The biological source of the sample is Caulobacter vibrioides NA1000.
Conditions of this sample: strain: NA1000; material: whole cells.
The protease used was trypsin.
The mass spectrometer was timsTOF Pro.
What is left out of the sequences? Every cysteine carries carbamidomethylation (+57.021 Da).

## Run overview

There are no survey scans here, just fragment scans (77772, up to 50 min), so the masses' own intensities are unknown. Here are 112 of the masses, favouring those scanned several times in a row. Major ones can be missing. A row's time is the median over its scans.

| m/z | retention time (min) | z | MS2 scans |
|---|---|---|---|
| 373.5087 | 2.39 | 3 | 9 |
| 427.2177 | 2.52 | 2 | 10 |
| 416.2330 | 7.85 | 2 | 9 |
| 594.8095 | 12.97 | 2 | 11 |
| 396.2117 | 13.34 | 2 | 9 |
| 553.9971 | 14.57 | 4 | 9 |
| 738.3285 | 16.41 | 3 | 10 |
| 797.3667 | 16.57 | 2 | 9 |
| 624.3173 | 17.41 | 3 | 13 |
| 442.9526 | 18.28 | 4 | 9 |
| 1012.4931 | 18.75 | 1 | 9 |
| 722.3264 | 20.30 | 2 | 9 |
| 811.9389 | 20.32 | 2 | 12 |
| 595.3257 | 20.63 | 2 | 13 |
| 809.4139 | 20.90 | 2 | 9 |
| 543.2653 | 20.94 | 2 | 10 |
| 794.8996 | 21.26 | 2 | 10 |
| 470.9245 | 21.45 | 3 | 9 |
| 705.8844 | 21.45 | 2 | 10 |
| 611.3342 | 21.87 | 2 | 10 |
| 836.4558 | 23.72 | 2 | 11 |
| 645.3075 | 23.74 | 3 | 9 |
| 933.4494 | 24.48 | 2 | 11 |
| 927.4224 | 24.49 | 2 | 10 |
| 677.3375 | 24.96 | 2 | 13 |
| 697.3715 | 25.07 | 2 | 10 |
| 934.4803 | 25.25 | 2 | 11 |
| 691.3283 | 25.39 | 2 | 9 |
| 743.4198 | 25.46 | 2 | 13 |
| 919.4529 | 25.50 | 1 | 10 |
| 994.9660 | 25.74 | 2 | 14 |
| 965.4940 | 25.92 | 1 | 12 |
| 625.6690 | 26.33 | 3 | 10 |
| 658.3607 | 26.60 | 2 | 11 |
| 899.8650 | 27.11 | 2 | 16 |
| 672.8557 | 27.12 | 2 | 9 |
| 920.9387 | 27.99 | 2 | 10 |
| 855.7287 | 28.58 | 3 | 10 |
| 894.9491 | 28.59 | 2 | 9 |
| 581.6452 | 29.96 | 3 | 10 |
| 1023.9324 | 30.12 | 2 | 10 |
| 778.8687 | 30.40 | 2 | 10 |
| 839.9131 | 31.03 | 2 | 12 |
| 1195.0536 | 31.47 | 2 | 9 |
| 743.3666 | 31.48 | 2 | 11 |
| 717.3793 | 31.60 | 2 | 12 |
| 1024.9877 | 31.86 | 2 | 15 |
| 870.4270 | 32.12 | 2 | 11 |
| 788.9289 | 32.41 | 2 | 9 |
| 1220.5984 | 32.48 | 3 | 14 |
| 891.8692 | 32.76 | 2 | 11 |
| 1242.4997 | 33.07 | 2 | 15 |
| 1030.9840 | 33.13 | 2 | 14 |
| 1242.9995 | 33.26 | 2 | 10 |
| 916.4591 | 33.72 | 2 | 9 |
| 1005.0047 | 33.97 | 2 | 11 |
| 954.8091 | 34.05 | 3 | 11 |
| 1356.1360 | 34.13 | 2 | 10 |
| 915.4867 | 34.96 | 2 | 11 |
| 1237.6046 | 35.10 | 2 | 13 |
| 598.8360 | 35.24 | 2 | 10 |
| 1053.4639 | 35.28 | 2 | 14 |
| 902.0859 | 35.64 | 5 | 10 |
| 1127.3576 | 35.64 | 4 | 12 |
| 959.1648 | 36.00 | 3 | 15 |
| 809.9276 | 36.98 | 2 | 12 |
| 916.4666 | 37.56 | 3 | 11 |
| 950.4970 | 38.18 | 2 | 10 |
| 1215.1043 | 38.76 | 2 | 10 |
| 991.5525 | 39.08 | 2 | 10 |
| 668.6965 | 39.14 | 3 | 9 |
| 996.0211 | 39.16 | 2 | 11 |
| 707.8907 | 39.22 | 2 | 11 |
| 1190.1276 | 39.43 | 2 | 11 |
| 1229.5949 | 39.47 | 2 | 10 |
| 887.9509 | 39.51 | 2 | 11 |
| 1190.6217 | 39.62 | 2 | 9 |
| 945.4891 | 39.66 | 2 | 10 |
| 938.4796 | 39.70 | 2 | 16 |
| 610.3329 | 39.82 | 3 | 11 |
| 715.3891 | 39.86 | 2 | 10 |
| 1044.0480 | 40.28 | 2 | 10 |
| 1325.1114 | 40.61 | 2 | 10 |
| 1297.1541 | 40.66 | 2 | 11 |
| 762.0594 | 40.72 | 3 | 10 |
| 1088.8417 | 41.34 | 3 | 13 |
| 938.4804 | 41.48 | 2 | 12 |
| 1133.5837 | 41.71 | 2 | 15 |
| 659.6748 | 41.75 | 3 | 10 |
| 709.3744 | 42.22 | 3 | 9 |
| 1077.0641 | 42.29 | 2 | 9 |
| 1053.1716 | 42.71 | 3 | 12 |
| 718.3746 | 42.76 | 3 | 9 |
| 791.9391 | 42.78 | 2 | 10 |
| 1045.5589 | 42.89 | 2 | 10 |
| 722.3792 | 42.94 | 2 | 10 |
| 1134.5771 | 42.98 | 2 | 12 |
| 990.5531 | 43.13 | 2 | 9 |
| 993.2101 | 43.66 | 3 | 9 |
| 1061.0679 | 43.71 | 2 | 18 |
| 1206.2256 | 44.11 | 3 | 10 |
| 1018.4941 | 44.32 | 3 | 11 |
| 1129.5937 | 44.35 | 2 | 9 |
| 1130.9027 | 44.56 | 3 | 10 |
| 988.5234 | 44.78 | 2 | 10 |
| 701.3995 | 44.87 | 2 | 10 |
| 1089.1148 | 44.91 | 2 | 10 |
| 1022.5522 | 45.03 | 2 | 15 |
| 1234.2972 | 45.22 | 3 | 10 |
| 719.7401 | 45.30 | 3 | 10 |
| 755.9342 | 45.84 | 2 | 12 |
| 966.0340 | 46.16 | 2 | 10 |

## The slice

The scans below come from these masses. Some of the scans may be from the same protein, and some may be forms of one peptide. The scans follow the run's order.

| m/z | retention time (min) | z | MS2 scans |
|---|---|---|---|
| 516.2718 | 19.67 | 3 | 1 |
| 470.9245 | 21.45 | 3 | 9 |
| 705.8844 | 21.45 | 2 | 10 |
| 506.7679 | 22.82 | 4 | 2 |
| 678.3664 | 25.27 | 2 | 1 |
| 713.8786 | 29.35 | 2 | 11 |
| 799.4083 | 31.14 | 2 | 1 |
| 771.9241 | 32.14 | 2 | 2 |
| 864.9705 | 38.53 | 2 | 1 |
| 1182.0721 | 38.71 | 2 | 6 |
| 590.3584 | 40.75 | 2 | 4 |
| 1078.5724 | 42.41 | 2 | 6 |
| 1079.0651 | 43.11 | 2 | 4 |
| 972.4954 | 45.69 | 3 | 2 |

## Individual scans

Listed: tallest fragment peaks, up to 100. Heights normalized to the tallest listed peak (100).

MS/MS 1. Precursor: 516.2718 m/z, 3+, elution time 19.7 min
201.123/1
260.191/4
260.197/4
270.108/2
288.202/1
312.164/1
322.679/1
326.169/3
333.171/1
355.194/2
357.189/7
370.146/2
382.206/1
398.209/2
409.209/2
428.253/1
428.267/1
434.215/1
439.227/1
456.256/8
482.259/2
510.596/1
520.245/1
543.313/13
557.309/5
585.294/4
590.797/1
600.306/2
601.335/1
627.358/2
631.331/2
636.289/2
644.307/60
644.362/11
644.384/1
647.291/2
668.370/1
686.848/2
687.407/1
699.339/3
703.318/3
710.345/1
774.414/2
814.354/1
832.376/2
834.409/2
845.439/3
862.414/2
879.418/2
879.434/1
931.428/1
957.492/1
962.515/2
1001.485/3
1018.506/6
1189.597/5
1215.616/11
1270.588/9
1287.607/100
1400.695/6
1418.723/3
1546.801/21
Peak annotations: y2 at 260.20; int PGD at 270.11; b3 at 357.19; int GGYR at 434.22; b4-NH3 at 439.23; b4 at 456.26; precursor-NH3+++ at 510.60; b5 at 585.29; b12++ at 644.31; y6-NH3 at 668.37; y13-H2O++ at 686.85; b7 at 699.34; a8 at 834.41; b8 at 862.41; y9 at 962.52; b9-NH3 at 1001.49; b9 at 1018.51; b12-NH3 at 1270.59; b12 at 1287.61; b13 at 1400.70; precursor at 1546.80
Peptide call: RAEVEGGYRPGDLK
Reliability: 0.99
Lower-ranked matches: none close
Protein: Outer membrane protein (CCNA_03609, A0A0H3CCM9)

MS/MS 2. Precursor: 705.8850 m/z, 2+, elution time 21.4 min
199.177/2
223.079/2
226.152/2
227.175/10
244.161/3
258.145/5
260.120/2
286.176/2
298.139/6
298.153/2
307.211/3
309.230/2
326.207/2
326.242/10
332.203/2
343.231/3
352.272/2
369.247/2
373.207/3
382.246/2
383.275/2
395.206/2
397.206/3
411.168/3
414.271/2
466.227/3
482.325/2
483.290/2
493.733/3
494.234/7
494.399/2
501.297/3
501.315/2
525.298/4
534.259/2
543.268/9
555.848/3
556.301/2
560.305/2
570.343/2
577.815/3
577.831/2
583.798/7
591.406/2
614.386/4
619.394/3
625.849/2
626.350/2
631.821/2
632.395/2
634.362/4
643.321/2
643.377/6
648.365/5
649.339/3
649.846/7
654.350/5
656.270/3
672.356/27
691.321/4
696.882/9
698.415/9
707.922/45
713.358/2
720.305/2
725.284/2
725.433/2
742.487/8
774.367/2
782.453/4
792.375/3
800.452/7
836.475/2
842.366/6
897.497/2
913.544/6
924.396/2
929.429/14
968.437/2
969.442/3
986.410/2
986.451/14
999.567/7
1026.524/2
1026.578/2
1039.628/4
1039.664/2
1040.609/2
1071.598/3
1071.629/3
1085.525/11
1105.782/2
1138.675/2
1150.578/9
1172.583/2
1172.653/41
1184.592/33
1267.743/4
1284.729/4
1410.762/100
Peak annotations: a2 at 199.18; y2-H2O at 226.15; b2 at 227.18; b3 at 326.24; int IVVG at 369.25; b5 at 482.33; y10++ at 493.73; y11-H2O++ at 534.26; y11++ at 543.27; y12-H2O++ at 583.80; b6 at 619.39; y13++ at 649.34; y7 at 691.32; precursor-H2O++ at 696.88; y8-H2O at 774.37; y8 at 792.38; y9 at 929.43; y10-H2O at 968.44; y10-NH3 at 969.44; y10 at 986.45; y11 at 1085.53; y12 at 1184.59; precursor at 1410.76
Peptide call: IIVVGHTDTSGSPK
Reliability: 0.99
Lower-ranked matches: none close
Protein: Outer membrane protein (CCNA_03609, A0A0H3CCM9)

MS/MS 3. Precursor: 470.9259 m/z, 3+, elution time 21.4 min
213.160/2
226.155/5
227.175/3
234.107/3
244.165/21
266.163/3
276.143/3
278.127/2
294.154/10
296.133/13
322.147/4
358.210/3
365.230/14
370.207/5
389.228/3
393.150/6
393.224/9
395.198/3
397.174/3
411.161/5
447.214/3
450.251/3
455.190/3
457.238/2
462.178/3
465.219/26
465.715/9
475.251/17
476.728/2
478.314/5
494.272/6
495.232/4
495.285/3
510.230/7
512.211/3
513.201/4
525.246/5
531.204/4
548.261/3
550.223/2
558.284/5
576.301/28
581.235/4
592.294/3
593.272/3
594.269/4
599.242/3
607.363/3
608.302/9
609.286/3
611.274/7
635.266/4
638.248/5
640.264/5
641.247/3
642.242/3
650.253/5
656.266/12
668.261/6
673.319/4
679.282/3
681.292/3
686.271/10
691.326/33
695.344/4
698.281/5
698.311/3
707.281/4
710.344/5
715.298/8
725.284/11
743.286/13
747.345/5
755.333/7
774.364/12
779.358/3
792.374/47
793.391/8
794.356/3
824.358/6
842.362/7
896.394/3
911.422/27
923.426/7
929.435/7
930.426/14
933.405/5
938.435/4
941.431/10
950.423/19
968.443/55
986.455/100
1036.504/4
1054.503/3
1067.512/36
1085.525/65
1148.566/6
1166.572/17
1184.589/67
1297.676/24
The same neutral mass as scan 2, at another charge and at about the same time. Shared peaks include scan 2's b2, y7, y8, y9, y10, y11 and y12.
Peak annotations: int IV at 213.16; y2-H2O at 226.16; b2 at 227.18; y2 at 244.17; int GHT-H2O at 278.13; int VGH at 294.15; int GHT at 296.13; y4-H2O at 370.21; int VVGH at 393.22; int GHTD at 411.16; int HTDT at 455.19; y5-H2O at 457.24; y9++ at 465.22; y5 at 475.25; y6-H2O at 558.28; y6 at 576.30; y7-H2O at 673.32; y7 at 691.33; y8-H2O at 774.36; y8 at 792.37; y9-H2O at 911.42; y9 at 929.44; y10-H2O at 968.44; y10 at 986.46; y11-H2O at 1067.51; y11 at 1085.53; y12-H2O at 1166.57; y12 at 1184.59; y13 at 1297.68
Peptide call: IIVVGHTDTSGSPK
Reliability: 0.99
Lower-ranked matches: none close
Protein: Outer membrane protein (CCNA_03609, A0A0H3CCM9)

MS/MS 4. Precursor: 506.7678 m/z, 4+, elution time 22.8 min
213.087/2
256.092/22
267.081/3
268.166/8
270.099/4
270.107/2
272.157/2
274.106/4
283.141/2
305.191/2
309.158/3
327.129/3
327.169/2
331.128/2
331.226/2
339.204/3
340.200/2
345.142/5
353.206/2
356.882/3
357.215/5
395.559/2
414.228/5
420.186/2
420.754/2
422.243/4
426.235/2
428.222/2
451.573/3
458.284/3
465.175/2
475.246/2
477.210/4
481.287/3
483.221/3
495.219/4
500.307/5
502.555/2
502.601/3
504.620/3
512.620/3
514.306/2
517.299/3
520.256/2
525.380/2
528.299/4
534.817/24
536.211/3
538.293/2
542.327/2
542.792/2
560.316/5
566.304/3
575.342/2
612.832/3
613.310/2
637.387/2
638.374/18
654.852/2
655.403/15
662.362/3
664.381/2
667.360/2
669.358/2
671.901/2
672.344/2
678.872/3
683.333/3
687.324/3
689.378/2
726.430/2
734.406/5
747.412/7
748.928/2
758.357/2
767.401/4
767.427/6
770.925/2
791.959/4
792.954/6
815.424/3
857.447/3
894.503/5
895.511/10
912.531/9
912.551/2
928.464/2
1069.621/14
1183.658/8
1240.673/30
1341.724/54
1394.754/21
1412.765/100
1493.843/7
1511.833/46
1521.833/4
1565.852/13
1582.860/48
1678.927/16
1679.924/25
Peak annotations: b3-H2O at 256.09; int PAV at 268.17; b3 at 274.11; b4-H2O at 327.13; int SAPA at 327.17; int TGDG at 331.13; y2 at 331.23; int APAV at 339.20; b4 at 345.14; y9+++ at 356.88; int VKE at 357.22; y11+++ at 414.23; int PLNR at 481.29; b6-H2O at 495.22; y14+++ at 504.62; y15+++ at 528.30; y9++ at 534.82; y5-NH3 at 638.37; y5 at 655.40; y12-H2O++ at 662.36; b8 at 683.33; y14-H2O++ at 747.41; y6-NH3 at 767.43; y7-NH3 at 895.51; y7 at 912.53; y10 at 1183.66; y11 at 1240.67; y12 at 1341.72; y13-H2O at 1394.75; y13 at 1412.77; y14-H2O at 1493.84; y14 at 1511.83; y15-NH3 at 1565.85; y15 at 1582.86; y16 at 1679.92
Peptide call: GESAPAVATGDGVKEPLNRR
Reliability: 0.99
Lower-ranked matches: none close
Protein: Outer membrane protein (CCNA_03609, A0A0H3CCM9)

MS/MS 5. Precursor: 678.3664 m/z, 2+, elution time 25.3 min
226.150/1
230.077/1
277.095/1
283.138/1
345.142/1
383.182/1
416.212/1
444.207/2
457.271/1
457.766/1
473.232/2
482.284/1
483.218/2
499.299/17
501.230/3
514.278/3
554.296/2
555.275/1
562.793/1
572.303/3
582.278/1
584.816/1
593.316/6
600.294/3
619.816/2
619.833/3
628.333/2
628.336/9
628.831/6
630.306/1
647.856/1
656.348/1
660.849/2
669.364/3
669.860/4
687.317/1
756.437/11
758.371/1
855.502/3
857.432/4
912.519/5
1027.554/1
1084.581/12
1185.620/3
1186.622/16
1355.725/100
Peak annotations: int GDG at 230.08; a5 at 416.21; b5 at 444.21; a6 at 473.23; b6-H2O at 483.22; y4 at 499.30; b6 at 501.23; y9++ at 514.28; a7 at 572.30; b7-H2O at 582.28; y11++ at 593.32; b7 at 600.29; y12-H2O++ at 619.83; y5 at 628.34; y12++ at 628.83; precursor-H2O++ at 669.36; precursor-NH3++ at 669.86; y6 at 756.44; y7 at 855.50; b9 at 857.43; y8 at 912.52; y9 at 1027.55; y10 at 1084.58; y11 at 1185.62; precursor at 1355.73
Peptide call: VATGDGVKEPLNR
Reliability: 0.99
Lower-ranked matches: none close
Protein: Outer membrane protein (CCNA_03609, A0A0H3CCM9)

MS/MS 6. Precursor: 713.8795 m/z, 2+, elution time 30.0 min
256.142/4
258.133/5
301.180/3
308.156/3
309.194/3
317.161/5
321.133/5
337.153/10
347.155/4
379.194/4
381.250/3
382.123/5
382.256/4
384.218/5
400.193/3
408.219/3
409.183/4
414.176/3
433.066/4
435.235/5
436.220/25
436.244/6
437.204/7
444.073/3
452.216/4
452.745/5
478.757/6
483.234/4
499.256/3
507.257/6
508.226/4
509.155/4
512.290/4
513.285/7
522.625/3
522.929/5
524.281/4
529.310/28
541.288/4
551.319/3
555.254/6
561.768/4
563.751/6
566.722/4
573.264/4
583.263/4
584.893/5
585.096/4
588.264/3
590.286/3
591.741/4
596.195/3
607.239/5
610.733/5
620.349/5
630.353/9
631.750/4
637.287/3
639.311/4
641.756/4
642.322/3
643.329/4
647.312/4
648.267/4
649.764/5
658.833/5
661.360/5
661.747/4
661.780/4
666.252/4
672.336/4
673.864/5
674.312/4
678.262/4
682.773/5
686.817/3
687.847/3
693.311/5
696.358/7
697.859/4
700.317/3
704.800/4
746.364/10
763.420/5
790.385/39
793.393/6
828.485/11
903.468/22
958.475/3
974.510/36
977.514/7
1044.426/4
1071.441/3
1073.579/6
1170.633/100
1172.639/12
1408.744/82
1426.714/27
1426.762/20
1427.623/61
Peak annotations: b3-NH3 at 337.15; int PVAL at 381.25; b4-H2O at 435.24; b4-NH3 at 436.22; y9-H2O++ at 478.76; b5-NH3 at 507.26; y5-NH3 at 512.29; b5 at 524.28; y5 at 529.31; b6-NH3 at 620.35; y6 at 630.35; y7 at 790.39; y8 at 903.47; y9 at 974.51; y10 at 1073.58; y11 at 1170.63
Peptide call: QQPVALCTPGVTR
Reliability: 0.99
Lower-ranked matches: none close
Protein: Outer membrane protein (CCNA_03609, A0A0H3CCM9)

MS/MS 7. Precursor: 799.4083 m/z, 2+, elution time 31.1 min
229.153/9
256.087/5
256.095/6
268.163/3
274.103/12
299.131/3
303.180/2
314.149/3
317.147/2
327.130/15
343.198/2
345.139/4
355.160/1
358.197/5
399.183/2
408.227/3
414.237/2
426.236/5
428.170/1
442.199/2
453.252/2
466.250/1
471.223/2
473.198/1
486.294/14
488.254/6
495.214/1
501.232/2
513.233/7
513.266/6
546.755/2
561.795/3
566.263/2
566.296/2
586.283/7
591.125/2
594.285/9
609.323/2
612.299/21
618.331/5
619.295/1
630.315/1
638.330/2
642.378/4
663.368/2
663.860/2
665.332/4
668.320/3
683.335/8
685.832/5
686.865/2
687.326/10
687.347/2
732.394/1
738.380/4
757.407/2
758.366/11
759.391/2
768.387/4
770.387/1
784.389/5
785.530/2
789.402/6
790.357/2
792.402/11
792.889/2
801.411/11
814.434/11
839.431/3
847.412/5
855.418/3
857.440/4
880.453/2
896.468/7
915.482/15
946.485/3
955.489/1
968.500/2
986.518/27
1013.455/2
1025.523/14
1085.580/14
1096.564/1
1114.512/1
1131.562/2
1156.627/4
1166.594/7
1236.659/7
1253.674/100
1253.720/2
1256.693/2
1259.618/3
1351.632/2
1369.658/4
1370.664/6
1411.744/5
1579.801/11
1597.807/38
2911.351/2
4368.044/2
Relative to scan 4, this peptide measures about 426.24 Da lighter. Shared peaks include scan 4's b3, b4 and b8. Shifted by that mass: scan 4's y7 to 486.29 (y4 here), y10 to 757.41 (y7 here), y11 to 814.43 (y8 here), y12 to 915.48 (y9 here), y13 to 986.52 (y10 here).
Peak annotations: y2 at 229.15; b3-H2O at 256.10; b3 at 274.10; a4 at 317.15; b4-H2O at 327.13; int AVAT at 343.20; b4 at 345.14; y3 at 358.20; int GVKE at 414.24; b5 at 442.20; y4 at 486.29; b6-H2O at 495.21; b6 at 513.23; b7-H2O at 594.29; b7 at 612.30; y13-H2O++ at 618.33; y6 at 642.38; b8-H2O at 665.33; b8 at 683.34; y7 at 757.41; b9 at 784.39; y8 at 814.43; y9 at 915.48; y10-H2O at 968.50; y10 at 986.52; b12 at 1013.46; y11 at 1085.58; y12 at 1156.63; y13-NH3 at 1236.66; y13 at 1253.67; b15-H2O at 1351.63; b15 at 1369.66; b15 isotope at 1370.66; y15 at 1411.74; precursor at 1597.81
Peptide call: GESAPAVATGDGVKEPL
Reliability: 0.99
Lower-ranked matches: none close
Protein: Outer membrane protein (CCNA_03609, A0A0H3CCM9)

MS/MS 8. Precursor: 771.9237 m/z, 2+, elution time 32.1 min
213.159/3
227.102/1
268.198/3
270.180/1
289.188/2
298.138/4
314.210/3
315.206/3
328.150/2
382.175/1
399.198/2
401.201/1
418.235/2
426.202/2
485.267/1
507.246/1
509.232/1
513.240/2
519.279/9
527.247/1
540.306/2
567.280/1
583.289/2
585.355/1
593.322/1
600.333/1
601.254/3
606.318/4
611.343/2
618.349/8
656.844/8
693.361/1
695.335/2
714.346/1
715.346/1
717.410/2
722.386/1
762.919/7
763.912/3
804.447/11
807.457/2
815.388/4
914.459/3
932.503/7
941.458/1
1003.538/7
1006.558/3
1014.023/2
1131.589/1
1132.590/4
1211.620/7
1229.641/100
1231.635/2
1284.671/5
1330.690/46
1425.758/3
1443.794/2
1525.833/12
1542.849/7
Peak annotations: b2 at 213.16; int PE at 227.10; y3 at 289.19; int PEA at 298.14; b3 at 314.21; int TPE at 328.15; y4-NH3 at 401.20; y4 at 418.24; int PEAQ at 426.20; y5 at 519.28; b5 at 540.31; b6-H2O at 593.32; y6-H2O at 600.33; y12-H2O++ at 606.32; b6 at 611.34; y6 at 618.35; y13-H2O++ at 656.84; y7 at 717.41; y14++ at 722.39; precursor-H2O++ at 762.92; y8 at 804.45; y9 at 932.50; y10 at 1003.54; b10-H2O at 1006.56; y11 at 1132.59; y12-H2O at 1211.62; y12 at 1229.64; y13 at 1330.69; y14-H2O at 1425.76; y14 at 1443.79; precursor at 1542.85
Peptide call: VLTPEAQSVVTEAAK
Reliability: 0.99
Lower-ranked matches: none close
Protein: Outer membrane protein (CCNA_03609, A0A0H3CCM9)

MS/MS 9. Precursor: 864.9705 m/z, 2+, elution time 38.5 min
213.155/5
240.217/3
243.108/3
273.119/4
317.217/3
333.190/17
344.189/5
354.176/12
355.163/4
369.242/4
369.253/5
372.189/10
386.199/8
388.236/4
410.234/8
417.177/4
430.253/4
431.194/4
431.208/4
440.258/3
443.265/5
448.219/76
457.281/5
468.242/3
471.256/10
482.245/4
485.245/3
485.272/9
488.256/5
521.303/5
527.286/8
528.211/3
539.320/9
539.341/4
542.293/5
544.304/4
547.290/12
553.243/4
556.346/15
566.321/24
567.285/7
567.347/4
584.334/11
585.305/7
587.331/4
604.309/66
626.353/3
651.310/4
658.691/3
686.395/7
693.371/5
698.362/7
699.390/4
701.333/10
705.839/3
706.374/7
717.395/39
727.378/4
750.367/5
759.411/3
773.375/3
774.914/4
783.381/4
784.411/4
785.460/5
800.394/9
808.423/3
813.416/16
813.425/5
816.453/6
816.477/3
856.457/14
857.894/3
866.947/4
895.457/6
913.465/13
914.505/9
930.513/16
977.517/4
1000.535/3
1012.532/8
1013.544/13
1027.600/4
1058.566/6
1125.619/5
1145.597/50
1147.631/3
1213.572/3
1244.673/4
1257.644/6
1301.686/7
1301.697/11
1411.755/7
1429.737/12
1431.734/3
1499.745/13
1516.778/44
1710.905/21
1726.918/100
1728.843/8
Peak annotations: int QN at 243.11; int SQG at 273.12; y2 at 333.19; int VLGV at 369.25; int VSQG at 372.19; b4-H2O at 410.23; y3-NH3 at 431.19; y3 at 448.22; b5-NH3 at 468.24; b5 at 485.27; y4 at 547.29; a6 at 556.35; b6-H2O at 566.32; b6 at 584.33; y5 at 604.31; y6-H2O at 699.39; y13-H2O++ at 706.37; y6 at 717.40; y14-NH3++ at 750.37; y15++ at 808.42; y7 at 816.45; precursor-NH3++ at 856.46; b9-H2O at 895.46; b9 at 913.47; y8 at 930.51; b10 at 1012.53; y9 at 1058.57; b11 at 1125.62; y10 at 1145.60; y11 at 1244.67; y12 at 1301.69; y13-H2O at 1411.76; y13 at 1429.74; y14-NH3 at 1499.75; y14 at 1516.78
Peptide call: LVSQGVSQNVLGVDWK
Reliability: 0.99
Lower-ranked matches: none close
Protein: Outer membrane protein (CCNA_03609, A0A0H3CCM9)

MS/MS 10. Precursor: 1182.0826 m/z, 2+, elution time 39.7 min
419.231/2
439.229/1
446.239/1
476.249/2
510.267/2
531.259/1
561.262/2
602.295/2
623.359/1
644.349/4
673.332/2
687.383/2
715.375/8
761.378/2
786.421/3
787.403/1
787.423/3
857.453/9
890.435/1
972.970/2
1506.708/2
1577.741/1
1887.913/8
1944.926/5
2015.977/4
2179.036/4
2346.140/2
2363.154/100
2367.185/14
Peak annotations: b4 at 419.23; y4 at 446.24; b5 at 476.25; y5 at 561.26; b7 at 644.35; a8 at 687.38; b8 at 715.38; y7 at 761.38; b9 at 786.42; b9 isotope at 787.42; b10 at 857.45; y8 at 890.44; y20++ at 972.97; y14 at 1506.71; y15 at 1577.74; y19 at 1887.91; y20 at 1944.93; y21 at 2015.98; y22 at 2179.04; precursor at 2363.15
Peptide call: IAYAGPAAAAPTFEAAESIDVDGR
Reliability: 0.99
Lower-ranked matches: none close
Protein: Imidazolonepropionase (hutI, B8H2S2)

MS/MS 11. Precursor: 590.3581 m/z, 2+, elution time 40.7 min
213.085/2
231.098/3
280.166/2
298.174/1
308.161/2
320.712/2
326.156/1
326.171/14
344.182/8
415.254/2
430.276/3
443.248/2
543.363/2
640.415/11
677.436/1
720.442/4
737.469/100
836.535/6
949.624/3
Peak annotations: b2-H2O at 213.09; b2 at 231.10; y6++ at 320.71; b3-H2O at 326.17; b3 at 344.18; a4 at 415.25; y4 at 430.28; b4 at 443.25; y5 at 543.36; y6 at 640.42; y7-NH3 at 720.44; y7 at 737.47; y8 at 836.54; y9 at 949.62
Peptide call: ETLVPPIAALR
Reliability: 0.99
Lower-ranked matches: none close
Protein: Imidazolonepropionase (hutI, B8H2S2)

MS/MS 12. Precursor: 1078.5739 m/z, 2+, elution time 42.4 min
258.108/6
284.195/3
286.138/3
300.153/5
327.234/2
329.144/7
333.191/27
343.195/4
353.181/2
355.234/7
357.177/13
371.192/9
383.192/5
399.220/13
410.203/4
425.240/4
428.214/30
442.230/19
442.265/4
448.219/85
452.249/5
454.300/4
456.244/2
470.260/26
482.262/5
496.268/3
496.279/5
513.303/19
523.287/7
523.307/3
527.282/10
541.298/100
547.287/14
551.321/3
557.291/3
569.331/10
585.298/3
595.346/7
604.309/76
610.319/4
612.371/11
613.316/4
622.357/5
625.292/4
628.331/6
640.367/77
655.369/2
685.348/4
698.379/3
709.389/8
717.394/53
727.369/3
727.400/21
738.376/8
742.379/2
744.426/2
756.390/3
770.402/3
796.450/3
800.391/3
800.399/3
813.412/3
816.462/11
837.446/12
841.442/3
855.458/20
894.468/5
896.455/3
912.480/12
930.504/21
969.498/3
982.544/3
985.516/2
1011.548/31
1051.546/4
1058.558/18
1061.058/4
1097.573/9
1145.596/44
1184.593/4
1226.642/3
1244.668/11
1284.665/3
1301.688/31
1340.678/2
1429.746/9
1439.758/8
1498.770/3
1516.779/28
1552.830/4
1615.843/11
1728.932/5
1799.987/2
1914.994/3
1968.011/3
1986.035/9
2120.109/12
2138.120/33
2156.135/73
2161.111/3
Compared with scan 9, this peptide measures about 427.21 Da heavier. Recurring here: scan 9's y7, y8, y9, y10, y11, y12, y13 and y14. Moved by the same mass: that scan's b5 to 912.48 (b10 here), b6 to 1011.55 (b11 here), b9 to 1340.68 (b14 here), b10 to 1439.76 (b15 here), b11 to 1552.83 (b16 here).
Peak annotations: int ADA at 258.11; int ALV at 284.20; int VAD at 286.14; int DAL at 300.15; y2 at 333.19; b4 at 357.18; int ADAL at 371.19; b5-H2O at 410.20; b5 at 428.21; y3 at 448.22; a6 at 513.30; b6-H2O at 523.29; b6 at 541.30; y4 at 547.29; y5 at 604.31; a7 at 612.37; b7-H2O at 622.36; b7 at 640.37; b8-H2O at 709.39; y6 at 717.39; b8 at 727.40; y7 at 816.46; b9-H2O at 837.45; b9 at 855.46; b10-H2O at 894.47; b10 at 912.48; y8 at 930.50; b11 at 1011.55; y9 at 1058.56; y10 at 1145.60; b13 at 1226.64; y11 at 1244.67; y12-NH3 at 1284.67; y12 at 1301.69; b14 at 1340.68; y13 at 1429.75; b15 at 1439.76; y14-H2O at 1498.77; y14 at 1516.78; b16 at 1552.83; y15 at 1615.84; y16 at 1728.93; y18 at 1914.99; y19-H2O at 1968.01; y19 at 1986.04; precursor at 2156.14
Peptide call: AVADALVSQGVSQNVLGVDWK
Reliability: 0.99
Lower-ranked matches: none close
Protein: Outer membrane protein (CCNA_03609, A0A0H3CCM9)

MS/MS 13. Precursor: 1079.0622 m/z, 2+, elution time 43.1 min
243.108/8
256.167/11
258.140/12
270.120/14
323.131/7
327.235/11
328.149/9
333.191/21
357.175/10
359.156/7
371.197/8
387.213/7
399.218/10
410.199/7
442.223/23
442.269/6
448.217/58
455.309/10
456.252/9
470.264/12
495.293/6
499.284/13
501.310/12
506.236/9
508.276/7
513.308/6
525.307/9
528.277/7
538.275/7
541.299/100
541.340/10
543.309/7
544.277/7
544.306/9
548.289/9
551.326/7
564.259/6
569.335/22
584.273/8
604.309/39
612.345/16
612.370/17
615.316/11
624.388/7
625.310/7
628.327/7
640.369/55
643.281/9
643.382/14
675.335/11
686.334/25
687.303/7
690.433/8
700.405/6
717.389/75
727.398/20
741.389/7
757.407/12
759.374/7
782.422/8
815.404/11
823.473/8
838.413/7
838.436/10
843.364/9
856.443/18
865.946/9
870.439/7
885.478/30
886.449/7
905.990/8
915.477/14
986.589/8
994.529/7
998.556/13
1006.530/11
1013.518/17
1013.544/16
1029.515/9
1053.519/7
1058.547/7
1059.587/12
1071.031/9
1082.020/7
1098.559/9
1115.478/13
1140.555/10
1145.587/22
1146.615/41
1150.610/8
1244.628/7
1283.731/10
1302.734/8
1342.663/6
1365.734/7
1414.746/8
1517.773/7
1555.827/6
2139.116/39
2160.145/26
Against scan 12, the neutral mass is about 0.98 Da heavier. Recurring here: scan 12's b7, b8, y2, y3, y5, y6, y9 and y10. Shifted by that mass: scan 12's b9 to 856.44, y14 to 1517.77.
Peak annotations: y2 at 333.19; b4 at 357.18; b5-H2O at 410.20; y3 at 448.22; b6 at 541.30; y5 at 604.31; a7 at 612.37; b7 at 640.37; y6 at 717.39; b8 at 727.40; y14++ at 759.37; b9-H2O at 838.44; b9 at 856.44; b11-H2O at 994.53; y9 at 1058.55; y10 at 1145.59; y14 at 1517.77
Peptide call: AVADALVSQ[Deamidated]GVSQNVLGVDWK
Reliability: 0.98
Lower-ranked matches: none close
Protein: Outer membrane protein (CCNA_03609, A0A0H3CCM9)

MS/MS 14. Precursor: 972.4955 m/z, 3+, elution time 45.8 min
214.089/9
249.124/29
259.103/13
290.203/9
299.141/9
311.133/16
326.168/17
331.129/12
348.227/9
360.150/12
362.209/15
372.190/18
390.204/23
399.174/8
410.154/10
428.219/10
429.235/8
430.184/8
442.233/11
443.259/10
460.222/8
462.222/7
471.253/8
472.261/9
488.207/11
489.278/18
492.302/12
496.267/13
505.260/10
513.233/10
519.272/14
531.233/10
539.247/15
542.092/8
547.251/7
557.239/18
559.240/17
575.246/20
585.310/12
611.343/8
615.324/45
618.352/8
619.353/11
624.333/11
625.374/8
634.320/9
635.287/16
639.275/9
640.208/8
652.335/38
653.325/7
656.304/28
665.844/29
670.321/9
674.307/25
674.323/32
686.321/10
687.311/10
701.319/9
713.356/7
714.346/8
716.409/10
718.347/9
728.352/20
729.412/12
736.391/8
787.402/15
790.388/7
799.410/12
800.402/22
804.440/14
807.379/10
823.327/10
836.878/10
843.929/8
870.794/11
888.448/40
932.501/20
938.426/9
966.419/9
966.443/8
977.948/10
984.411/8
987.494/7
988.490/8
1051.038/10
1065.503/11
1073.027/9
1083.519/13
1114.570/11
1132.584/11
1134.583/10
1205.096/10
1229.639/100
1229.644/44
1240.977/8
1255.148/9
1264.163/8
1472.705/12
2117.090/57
Compared with scan 8, the neutral mass is about 1372.63 Da heavier. Shared peaks include scan 8's y5, y6, y8, y9, y11 and y12.
Peak annotations: a2 at 249.12; b2-H2O at 259.10; a3 at 362.21; b3-H2O at 372.19; b3 at 390.20; int VVTE at 429.24; b4-H2O at 471.25; b4 at 489.28; int PEAQS at 513.23; y5 at 519.27; int PFDQS at 575.25; y12++ at 615.32; y6 at 618.35; b5-H2O at 634.32; b5 at 652.34; y13++ at 665.84; b6 at 799.41; y8 at 804.44; y9 at 932.50; y11-H2O at 1114.57; y11 at 1132.58; y22-H2O++ at 1205.10; y12 at 1229.64; y23-NH3++ at 1255.15; b12 at 1472.71; y20 at 2117.09
Peptide call: EFIVYFPFDQSVLTPEAQSVVTEAAK
Reliability: 0.90
Lower-ranked matches: none close
Protein: Outer membrane protein (CCNA_03609, A0A0H3CCM9)

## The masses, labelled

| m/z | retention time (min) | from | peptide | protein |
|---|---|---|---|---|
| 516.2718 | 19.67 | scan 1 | RAEVEGGYRPGDLK | Outer membrane protein (A0A0H3CCM9) |
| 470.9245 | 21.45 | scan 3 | IIVVGHTDTSGSPK | Outer membrane protein (A0A0H3CCM9) |
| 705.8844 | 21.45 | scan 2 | IIVVGHTDTSGSPK | Outer membrane protein (A0A0H3CCM9) |
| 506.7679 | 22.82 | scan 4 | GESAPAVATGDGVKEPLNRR | Outer membrane protein (A0A0H3CCM9) |
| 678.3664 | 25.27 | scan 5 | VATGDGVKEPLNR | Outer membrane protein (A0A0H3CCM9) |
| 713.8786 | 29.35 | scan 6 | QQPVALCTPGVTR | Outer membrane protein (A0A0H3CCM9) |
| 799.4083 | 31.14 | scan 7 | GESAPAVATGDGVKEPL | Outer membrane protein (A0A0H3CCM9) |
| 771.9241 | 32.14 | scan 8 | VLTPEAQSVVTEAAK | Outer membrane protein (A0A0H3CCM9) |
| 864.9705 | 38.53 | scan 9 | LVSQGVSQNVLGVDWK | Outer membrane protein (A0A0H3CCM9) |
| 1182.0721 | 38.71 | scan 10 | IAYAGPAAAAPTFEAAESIDVDGR | hutI |
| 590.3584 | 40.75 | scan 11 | ETLVPPIAALR | hutI |
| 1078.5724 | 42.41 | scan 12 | AVADALVSQGVSQNVLGVDWK | Outer membrane protein (A0A0H3CCM9) |
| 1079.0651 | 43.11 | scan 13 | AVADALVSQ[Deamidated]GVSQNVLGVDWK | Outer membrane protein (A0A0H3CCM9) |
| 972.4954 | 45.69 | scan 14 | EFIVYFPFDQSVLTPEAQSVVTEAAK | Outer membrane protein (A0A0H3CCM9) |

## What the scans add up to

- Scans 1, 2, 3, 4, 5, 6, 7, 8, 9, 12, 13 and 14: 10 peptides of Outer membrane protein (CCNA_03609, A0A0H3CCM9). These scans cover residues 80-93, 102-114, 294-319, 329-342 and 354-394 of its 401 residues.
- Scans 10 and 11: 2 peptides of Imidazolonepropionase (hutI, B8H2S2). These scans cover residues 37-60 and 294-304 of its 401 residues.